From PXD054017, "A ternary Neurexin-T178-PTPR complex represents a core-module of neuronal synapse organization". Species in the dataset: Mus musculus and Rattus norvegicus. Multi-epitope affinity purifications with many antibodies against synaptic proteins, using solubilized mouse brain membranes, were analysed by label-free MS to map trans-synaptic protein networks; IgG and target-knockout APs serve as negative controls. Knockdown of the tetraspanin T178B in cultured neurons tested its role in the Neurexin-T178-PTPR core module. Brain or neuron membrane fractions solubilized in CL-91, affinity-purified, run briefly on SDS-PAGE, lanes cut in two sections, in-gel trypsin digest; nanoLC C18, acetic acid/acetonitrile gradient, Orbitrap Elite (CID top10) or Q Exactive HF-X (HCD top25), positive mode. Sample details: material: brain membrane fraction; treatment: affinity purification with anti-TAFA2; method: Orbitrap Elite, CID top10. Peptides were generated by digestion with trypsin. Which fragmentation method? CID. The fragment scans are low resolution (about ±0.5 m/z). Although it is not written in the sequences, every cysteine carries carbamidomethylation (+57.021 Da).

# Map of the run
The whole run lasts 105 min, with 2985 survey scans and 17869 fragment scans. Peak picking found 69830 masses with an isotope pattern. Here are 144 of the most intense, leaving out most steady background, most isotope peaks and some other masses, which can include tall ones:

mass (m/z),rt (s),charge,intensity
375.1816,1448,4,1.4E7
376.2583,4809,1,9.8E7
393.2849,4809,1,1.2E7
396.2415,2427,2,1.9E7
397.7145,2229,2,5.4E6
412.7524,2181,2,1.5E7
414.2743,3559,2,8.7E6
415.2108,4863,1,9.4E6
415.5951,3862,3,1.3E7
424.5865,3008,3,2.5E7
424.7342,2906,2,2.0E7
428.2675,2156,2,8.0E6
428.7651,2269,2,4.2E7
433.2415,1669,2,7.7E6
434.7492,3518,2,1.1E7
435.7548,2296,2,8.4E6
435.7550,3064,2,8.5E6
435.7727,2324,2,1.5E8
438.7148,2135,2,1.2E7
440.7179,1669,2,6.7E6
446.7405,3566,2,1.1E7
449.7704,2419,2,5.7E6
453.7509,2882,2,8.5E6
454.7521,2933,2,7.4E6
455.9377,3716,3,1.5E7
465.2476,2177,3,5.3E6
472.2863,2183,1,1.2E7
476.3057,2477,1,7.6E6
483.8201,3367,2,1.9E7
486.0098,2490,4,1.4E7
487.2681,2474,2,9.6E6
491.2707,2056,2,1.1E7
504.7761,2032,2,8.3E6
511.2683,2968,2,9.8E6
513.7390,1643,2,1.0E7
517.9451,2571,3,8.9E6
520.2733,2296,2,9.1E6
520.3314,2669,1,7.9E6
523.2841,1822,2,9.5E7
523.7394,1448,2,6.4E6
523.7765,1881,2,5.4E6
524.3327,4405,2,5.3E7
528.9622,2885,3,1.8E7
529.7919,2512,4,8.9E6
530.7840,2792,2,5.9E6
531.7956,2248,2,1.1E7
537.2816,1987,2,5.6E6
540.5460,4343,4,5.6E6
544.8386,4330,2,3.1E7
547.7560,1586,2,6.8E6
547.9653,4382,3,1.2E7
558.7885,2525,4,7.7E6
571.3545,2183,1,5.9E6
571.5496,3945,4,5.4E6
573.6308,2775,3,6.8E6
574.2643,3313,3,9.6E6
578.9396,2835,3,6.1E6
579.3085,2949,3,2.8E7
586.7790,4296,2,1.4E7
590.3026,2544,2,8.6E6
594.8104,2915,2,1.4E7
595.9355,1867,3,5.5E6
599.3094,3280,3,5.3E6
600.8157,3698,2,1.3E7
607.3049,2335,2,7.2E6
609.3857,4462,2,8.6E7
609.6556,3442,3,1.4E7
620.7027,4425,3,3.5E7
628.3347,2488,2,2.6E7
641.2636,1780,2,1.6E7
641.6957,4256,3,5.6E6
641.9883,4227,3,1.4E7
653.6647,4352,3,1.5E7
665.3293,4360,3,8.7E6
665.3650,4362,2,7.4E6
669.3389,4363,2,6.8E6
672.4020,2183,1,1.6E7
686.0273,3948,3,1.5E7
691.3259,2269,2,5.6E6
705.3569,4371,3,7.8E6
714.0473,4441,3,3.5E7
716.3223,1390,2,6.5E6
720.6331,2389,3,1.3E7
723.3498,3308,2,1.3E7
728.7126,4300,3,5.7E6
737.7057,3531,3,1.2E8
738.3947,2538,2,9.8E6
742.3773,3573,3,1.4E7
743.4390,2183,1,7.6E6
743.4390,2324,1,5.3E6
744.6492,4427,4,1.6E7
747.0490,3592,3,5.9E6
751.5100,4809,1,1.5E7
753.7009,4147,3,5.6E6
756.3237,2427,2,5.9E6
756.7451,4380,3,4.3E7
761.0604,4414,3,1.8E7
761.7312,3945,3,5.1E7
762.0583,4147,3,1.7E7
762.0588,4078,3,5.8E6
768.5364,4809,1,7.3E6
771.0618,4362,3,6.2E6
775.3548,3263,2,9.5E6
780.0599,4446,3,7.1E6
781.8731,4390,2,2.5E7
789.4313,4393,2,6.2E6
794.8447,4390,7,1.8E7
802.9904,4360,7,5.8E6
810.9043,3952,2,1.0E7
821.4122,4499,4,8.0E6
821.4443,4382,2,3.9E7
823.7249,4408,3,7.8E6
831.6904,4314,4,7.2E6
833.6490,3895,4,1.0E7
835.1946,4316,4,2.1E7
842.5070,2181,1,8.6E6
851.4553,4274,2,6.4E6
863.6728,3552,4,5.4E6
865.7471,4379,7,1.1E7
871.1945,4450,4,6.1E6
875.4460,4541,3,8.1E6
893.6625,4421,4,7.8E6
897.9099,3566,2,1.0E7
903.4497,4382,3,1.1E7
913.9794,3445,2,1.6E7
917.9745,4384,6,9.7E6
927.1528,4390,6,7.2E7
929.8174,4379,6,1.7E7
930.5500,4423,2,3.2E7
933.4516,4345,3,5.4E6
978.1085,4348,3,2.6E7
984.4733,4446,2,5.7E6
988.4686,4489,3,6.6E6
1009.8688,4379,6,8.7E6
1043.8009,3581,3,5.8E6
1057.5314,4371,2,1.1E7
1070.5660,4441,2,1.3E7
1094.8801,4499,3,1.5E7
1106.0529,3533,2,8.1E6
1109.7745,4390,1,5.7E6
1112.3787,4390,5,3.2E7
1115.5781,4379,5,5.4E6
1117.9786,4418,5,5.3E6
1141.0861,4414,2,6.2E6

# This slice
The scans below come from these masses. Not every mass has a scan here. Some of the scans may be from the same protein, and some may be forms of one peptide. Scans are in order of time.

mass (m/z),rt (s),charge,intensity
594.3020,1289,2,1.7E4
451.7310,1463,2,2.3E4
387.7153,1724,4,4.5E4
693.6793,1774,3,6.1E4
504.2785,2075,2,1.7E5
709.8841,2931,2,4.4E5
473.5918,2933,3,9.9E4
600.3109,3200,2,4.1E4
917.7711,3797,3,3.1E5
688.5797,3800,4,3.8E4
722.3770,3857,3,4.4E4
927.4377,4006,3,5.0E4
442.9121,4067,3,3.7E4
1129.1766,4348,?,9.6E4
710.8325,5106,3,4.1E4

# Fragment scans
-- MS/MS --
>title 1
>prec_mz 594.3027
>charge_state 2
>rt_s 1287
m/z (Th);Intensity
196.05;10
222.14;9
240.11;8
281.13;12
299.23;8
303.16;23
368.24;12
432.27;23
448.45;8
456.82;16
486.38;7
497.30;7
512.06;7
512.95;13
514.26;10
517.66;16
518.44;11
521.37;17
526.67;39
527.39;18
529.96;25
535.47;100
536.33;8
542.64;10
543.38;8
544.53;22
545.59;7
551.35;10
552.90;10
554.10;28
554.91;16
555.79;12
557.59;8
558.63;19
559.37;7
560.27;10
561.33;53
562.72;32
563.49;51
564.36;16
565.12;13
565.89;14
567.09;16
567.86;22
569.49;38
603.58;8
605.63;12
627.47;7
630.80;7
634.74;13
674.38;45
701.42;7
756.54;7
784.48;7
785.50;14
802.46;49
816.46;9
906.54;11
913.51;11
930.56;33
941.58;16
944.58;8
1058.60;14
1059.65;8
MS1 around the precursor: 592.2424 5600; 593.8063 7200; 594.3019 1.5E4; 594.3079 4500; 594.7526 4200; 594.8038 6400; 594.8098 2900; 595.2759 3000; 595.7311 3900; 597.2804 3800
Likeliest peptide: (+27.99)-TKQQIEEQR
Reliability: 80%
Next best: T(+27.99)KQQIEEQR (5%)
Assigned peaks (best match): 240.11 (b2-18), 281.13 (y4(2+)), 303.16 (y2), 368.24 (b3-18), 432.27 (y3), 486.38 (a4), 497.30 (b4-17), 514.26 (b4), 529.96 (y8(2+)), 543.38 (y4-18), 561.33 (y4), 627.47 (b5), 674.38 (y5), 756.54 (b6), 784.48 (y6-18), 802.46 (y6), 913.51 (y7-17), 930.56 (y7), 1058.60 (y8), 1059.65 (y8 isotope)

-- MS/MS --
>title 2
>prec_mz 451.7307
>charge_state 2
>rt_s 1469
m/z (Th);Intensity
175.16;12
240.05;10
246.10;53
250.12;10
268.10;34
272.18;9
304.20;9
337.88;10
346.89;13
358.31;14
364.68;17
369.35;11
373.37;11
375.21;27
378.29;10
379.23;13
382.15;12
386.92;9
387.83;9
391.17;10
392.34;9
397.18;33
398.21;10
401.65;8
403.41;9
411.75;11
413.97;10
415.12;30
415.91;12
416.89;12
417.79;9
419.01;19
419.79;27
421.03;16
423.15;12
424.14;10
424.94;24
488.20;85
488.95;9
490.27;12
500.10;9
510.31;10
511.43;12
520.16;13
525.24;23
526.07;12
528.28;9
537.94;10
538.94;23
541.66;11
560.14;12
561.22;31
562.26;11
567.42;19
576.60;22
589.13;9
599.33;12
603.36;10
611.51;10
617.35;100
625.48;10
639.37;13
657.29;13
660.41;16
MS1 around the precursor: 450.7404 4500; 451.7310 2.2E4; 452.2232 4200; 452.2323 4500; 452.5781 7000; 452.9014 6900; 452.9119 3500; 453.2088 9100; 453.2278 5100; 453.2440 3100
Likeliest peptide: (+27.99)-EKELEAR
Reliability: 65%
Next best: EK(+27.99)ELEAR (20%)
Assigned peaks (best match): 175.16 (y1), 246.10 (y2), 268.10 (b2-18), 375.21 (y3), 397.18 (b3-18), 415.12 (b3), 488.20 (y4), 528.28 (b4), 599.33 (y5-18), 617.35 (y5), 657.29 (b5)

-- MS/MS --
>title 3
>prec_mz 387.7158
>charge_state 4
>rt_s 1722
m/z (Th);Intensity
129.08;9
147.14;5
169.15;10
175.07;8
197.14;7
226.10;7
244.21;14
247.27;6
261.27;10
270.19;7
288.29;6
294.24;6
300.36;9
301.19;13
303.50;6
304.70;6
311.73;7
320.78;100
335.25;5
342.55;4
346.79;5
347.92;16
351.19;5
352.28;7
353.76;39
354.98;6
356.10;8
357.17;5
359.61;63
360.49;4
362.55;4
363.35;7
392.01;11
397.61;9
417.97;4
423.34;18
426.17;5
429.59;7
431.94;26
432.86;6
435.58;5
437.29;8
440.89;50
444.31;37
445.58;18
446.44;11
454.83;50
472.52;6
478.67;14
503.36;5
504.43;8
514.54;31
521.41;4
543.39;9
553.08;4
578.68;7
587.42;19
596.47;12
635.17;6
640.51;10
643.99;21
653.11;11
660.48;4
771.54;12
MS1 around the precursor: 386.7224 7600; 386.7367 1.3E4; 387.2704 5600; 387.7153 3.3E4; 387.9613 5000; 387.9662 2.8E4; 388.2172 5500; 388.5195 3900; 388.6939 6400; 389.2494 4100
Likeliest peptide: RLNHSYHPVSLPK
Reliability: 99%
Next best: none in contention
Assigned peaks: 129.08 (a1 or y1-18), 147.14 (y1), 244.21 (y2), 261.27 (b4(2+)), 270.19 (b2), 320.78 (y6(2+)), 444.31 (y4), 454.83 (b7(2+)), 514.54 (y9(2+)), 521.41 (b4), 543.39 (y5), 587.42 (b10-18(2+)), 596.47 (b10(2+)), 640.51 (y6), 643.99 (b11-18(2+)), 653.11 (b11(2+)), 771.54 (b6)

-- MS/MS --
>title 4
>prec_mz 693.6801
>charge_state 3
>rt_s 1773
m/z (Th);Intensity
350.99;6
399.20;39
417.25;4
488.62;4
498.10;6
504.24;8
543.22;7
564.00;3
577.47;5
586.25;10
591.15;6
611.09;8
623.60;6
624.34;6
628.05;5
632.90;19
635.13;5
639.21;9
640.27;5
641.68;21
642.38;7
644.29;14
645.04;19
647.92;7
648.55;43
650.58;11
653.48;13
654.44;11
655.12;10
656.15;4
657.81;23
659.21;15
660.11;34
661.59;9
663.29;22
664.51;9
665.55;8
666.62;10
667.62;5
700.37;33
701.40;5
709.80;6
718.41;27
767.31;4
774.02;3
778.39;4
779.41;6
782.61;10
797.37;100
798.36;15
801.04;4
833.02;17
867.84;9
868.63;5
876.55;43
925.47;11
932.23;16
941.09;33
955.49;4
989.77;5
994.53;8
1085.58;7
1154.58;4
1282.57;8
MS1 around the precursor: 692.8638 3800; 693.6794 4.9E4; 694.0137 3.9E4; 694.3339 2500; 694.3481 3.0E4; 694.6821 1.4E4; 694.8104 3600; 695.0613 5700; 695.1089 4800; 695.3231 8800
Likeliest peptide: TPESTKPGPVCQPPVSQNR
Reliability: 99%
Next best: none in contention
Assigned peaks: 399.20 (y3-18 or y7(2+)), 417.25 (y3), 504.24 (y4), 543.22 (y9(2+)), 586.25 (y5-17), 632.90 (b12-18(2+) or y11-17(2+)), 641.68 (b12(2+) or y11(2+)), 644.29 (b6), 660.11 (y18(3+)), 700.37 (y6), 701.40 (y6 isotope), 718.41 (y13(2+)), 782.61 (y14(2+)), 797.37 (y7), 833.02 (y15(2+)), 876.55 (y16(2+)), 925.47 (y8), 941.09 (y17(2+)), 994.53 (b10), 1085.58 (y9), 1154.58 (b11), 1282.57 (b12)

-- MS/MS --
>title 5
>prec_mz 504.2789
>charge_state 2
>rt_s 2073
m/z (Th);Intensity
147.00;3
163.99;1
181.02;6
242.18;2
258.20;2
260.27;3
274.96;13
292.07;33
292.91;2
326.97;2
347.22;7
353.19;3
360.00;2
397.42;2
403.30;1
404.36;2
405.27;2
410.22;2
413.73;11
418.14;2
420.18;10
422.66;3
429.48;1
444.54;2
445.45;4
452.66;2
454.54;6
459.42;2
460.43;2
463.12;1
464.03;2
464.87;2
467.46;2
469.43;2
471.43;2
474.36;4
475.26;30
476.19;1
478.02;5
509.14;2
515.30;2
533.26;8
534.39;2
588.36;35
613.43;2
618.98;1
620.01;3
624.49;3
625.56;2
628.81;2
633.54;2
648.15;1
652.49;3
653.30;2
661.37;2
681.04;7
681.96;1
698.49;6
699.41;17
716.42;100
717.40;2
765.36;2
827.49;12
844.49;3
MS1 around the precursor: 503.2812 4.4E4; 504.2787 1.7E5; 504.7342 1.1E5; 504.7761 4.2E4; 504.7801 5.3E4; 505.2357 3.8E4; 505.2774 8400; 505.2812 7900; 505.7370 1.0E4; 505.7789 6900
Likeliest peptide: YQQLGASLK
Reliability: 99%
Next best: none in contention
Assigned peaks: 147.00 (y1), 260.27 (y2), 274.96 (b2-17), 292.07 (b2), 347.22 (y3), 413.73 (y8-18(2+)), 420.18 (b3), 475.26 (y5), 476.19 (y5 isotope), 533.26 (b4), 534.39 (b4 isotope), 588.36 (y6), 661.37 (b6), 698.49 (y7-18), 699.41 (y7-17), 716.42 (y7), 717.40 (y7 isotope), 827.49 (y8-17)

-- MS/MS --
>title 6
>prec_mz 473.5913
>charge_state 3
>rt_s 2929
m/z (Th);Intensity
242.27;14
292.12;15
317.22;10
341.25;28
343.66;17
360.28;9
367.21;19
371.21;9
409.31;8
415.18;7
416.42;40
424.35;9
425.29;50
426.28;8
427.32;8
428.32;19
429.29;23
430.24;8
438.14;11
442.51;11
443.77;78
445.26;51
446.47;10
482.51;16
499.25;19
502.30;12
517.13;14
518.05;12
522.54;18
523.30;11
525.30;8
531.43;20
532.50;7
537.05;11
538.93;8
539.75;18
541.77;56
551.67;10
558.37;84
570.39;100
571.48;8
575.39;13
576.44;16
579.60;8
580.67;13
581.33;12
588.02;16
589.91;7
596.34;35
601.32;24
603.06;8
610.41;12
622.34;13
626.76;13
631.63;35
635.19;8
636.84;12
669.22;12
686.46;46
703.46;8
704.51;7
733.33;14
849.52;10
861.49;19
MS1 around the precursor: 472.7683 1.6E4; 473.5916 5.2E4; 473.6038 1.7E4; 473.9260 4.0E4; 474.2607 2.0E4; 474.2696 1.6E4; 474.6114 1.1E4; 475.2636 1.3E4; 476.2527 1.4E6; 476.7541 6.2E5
Likeliest peptide: AQADLAYQLQVAK
Reliability: 99%
Next best: none in contention
Assigned peaks: 317.22 (y3), 343.66 (y6(2+)), 367.21 (b7(2+)), 425.29 (y7(2+)), 428.32 (y4-17), 445.26 (y4), 499.25 (b5), 558.37 (y5), 570.39 (b6), 571.48 (b6 isotope), 601.32 (b11(2+) or y11-18(2+)), 610.41 (y11(2+)), 636.84 (b12(2+)), 686.46 (y6), 733.33 (b7), 849.52 (y7), 861.49 (b8)

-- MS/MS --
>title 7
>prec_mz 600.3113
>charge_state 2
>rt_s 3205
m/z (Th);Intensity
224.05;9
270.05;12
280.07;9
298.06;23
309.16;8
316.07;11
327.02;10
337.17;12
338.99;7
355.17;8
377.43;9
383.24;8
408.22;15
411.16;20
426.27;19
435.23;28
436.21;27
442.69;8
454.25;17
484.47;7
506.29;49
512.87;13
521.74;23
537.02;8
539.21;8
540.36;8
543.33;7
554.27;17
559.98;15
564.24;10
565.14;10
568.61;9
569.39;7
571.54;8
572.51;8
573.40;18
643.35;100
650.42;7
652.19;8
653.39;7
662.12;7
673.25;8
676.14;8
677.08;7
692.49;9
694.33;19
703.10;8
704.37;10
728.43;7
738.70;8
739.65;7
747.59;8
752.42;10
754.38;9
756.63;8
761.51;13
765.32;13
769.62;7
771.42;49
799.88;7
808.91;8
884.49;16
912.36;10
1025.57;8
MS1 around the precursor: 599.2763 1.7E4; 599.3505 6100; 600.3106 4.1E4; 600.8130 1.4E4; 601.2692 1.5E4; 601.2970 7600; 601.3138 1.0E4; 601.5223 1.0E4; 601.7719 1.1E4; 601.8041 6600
Likeliest peptide: (+27.99)-EGTLQHAFLR
Reliability: 85%
Next best: none in contention
Assigned peaks: 298.06 (b3-18), 316.07 (b3), 411.16 (b4-18), 435.23 (y3), 442.69 (y7(2+)), 506.29 (y4), 521.74 (y9(2+)), 539.21 (b5-18), 643.35 (y5), 694.33 (b6), 754.38 (y6-17), 765.32 (b7), 771.42 (y6), 884.49 (y7), 912.36 (b8)

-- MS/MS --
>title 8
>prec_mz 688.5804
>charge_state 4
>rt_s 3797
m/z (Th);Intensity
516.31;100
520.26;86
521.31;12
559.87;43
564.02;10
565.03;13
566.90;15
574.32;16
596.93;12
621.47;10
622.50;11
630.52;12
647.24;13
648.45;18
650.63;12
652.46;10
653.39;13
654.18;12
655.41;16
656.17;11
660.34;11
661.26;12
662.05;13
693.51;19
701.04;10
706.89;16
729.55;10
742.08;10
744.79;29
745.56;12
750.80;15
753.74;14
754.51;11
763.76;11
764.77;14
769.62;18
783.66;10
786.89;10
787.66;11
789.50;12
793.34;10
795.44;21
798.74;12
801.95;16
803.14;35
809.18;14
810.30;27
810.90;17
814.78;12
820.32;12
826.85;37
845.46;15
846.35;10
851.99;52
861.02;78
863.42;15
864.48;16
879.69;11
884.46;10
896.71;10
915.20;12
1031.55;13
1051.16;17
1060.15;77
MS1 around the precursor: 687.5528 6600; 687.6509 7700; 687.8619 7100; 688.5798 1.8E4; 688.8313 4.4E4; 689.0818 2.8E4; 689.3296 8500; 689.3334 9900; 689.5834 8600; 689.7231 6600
Likeliest peptide: AALANEDCPHIDQALTPDEGLPFTR
Reliability: 90%
Next best: none in contention
Assigned peaks: 516.31 (y9(2+)), 520.26 (y4), 521.31 (y4 isotope), 596.93 (b11(2+)), 845.46 (b8), 846.35 (b8 isotope), 851.99 (b16-18(2+)), 861.02 (b16(2+)), 1031.55 (y9 or b19(2+)), 1060.15 (b20(2+))

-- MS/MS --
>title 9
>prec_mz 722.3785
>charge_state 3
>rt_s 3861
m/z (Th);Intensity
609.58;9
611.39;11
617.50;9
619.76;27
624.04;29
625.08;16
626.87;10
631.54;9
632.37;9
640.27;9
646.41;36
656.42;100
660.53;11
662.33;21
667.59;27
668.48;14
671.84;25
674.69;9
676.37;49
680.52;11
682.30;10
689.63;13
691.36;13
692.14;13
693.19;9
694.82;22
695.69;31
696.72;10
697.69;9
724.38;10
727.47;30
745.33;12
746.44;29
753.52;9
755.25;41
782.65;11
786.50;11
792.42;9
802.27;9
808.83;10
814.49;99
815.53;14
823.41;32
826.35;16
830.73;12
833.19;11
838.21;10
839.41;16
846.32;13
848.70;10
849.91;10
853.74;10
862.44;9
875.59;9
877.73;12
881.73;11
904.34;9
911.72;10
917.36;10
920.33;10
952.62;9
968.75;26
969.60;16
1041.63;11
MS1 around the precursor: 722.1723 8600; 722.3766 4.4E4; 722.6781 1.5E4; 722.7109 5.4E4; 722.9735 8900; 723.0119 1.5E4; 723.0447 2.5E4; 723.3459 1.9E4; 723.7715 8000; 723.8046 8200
Likeliest peptide: DHSSLALVQN(+0.98)GDISAPSAILR
Reliability: 80%
Next best: DHSSLALVQ(+0.98)NGDISAPSAILR (10%)
Assigned peaks (best match): 619.76 (b12(2+)), 656.42 (y6), 671.84 (y13(2+)), 676.37 (b13(2+)), 724.38 (b7), 727.47 (y7), 755.25 (b15(2+)), 814.49 (y8), 815.53 (y8 isotope), 823.41 (b8)

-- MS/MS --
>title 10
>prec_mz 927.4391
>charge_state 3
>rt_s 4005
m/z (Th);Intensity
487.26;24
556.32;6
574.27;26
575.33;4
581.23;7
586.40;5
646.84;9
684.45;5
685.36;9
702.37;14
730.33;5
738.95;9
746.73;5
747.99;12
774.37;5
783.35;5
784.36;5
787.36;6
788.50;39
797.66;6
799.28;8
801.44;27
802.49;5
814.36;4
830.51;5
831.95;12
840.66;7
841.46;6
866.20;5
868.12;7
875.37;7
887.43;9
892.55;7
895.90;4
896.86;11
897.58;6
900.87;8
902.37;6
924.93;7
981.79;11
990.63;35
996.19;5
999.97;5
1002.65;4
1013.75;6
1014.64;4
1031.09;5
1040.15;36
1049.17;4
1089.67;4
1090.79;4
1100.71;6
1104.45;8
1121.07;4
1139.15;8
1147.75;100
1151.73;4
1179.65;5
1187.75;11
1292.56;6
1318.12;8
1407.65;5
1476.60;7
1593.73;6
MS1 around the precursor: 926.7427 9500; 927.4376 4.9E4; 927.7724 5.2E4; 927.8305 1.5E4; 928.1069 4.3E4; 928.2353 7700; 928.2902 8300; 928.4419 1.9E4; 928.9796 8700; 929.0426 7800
Likeliest peptide: TGPLGCSNYDNLDSVSSVLVQSPENK
Reliability: 90%
Next best: none in contention
Assigned peaks: 487.26 (y4), 556.32 (y5-18), 574.27 (y5), 575.33 (y5 isotope), 586.40 (b6), 646.84 (b12(2+)), 684.45 (y6-18), 685.36 (y6-17), 702.37 (y6), 738.95 (b14-18(2+)), 747.99 (b14(2+)), 783.35 (y7-18), 787.36 (b8), 788.50 (b15-18(2+)), 801.44 (y7), 802.49 (y7 isotope), 831.95 (b16-18(2+)), 875.37 (b17-18(2+)), 897.58 (y8-17), 924.93 (b18-18(2+)), 990.63 (b19(2+)), 1031.09 (b20-18(2+)), 1040.15 (b20(2+)), 1100.71 (y10), 1104.45 (b21(2+)), 1147.75 (b22(2+)), 1179.65 (b11), 1187.75 (y11), 1292.56 (b12), 1407.65 (b13), 1476.60 (b14-18), 1593.73 (b15)

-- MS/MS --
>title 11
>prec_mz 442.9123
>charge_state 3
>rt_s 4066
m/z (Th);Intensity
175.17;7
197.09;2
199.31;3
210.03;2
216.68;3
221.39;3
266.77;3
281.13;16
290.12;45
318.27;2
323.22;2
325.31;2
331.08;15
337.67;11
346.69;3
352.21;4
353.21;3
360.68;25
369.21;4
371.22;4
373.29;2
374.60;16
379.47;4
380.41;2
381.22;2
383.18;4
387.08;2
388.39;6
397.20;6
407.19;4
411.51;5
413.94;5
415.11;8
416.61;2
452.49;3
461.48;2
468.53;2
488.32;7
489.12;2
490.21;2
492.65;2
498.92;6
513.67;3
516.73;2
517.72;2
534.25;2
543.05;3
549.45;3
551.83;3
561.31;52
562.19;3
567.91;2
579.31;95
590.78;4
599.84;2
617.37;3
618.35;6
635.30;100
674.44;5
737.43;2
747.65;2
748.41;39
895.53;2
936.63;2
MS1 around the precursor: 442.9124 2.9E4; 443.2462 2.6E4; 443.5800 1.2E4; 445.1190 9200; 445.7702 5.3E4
Likeliest peptide: GVKM(+15.99)FSTVWKK
Reliability: 99%
Next best: none in contention
Assigned peaks: 281.13 (b5-18(2+) or y4(2+)), 290.12 (b5(2+)), 331.08 (y5(2+)), 374.60 (y6(2+)), 561.31 (b5-18), 562.19 (b5-18 isotope), 579.31 (b5), 635.30 (y10(2+)), 748.41 (y6), 895.53 (y7)

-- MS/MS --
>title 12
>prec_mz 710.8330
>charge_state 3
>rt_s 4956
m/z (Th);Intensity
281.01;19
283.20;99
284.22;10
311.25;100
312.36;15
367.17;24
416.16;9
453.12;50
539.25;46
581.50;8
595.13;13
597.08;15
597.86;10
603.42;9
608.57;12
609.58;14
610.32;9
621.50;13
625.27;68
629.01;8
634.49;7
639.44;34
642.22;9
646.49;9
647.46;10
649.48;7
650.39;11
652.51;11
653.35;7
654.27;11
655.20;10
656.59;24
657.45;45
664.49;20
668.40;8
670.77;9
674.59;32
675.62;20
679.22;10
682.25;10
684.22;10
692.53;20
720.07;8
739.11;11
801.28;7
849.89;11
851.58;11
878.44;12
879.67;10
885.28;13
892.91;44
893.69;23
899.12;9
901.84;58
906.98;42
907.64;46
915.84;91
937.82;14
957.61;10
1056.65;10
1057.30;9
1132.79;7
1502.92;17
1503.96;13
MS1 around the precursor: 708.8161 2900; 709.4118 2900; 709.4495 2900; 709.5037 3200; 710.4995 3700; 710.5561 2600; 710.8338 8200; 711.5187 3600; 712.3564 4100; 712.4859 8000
Likeliest peptide: unassigned

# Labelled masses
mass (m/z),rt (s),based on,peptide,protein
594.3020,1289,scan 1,(+27.99)-TKQQIEEQR (site uncertain),Flot1
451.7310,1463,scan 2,(+27.99)-EKELEAR (site uncertain),Flot1
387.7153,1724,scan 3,RLNHSYHPVSLPK,Cyld
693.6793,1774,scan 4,TPESTKPGPVCQPPVSQNR,Ankrd40
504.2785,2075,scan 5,YQQLGASLK,Brinp2
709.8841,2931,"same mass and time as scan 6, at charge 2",AQADLAYQLQVAK,Flot1
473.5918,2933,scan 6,AQADLAYQLQVAK,Flot1
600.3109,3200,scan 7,(+27.99)-EGTLQHAFLR,Ncln
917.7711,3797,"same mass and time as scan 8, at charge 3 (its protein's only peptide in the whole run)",AALANEDCPHIDQALTPDEGLPFTR,Kcnc1 (rests on one peptide)
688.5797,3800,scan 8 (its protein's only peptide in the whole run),AALANEDCPHIDQALTPDEGLPFTR,Kcnc1 (rests on one peptide)
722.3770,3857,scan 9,DHSSLALVQN(+0.98)GDISAPSAILR (site uncertain),Ankrd40
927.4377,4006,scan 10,TGPLGCSNYDNLDSVSSVLVQSPENK,Brinp2 (or a close relative)
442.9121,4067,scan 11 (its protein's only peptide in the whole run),GVKM(+15.99)FSTVWKK,RCG32408 (A6JXM0) (rests on one peptide)
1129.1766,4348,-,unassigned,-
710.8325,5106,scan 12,unassigned,-

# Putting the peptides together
- Scans 1, 2 and 6: 3 peptides of Flotillin-1 (Flot1, O08917). These scans cover residues 232-253 and 276-282 of its 428 residues.
- Scans 4 and 9: 2 peptides of Ankyrin repeat domain-containing protein 40 (Ankrd40, Q5SUE8). These scans cover residues 174-213 of its 363 residues.
- Scans 5 and 10: 2 peptides of BMP/retinoic acid-inducible neural-specific protein 2 (Brinp2, Q6DFY8). These scans cover residues 229-254 and 372-380 of its 783 residues. 1 of the peptides could also come from a close relative.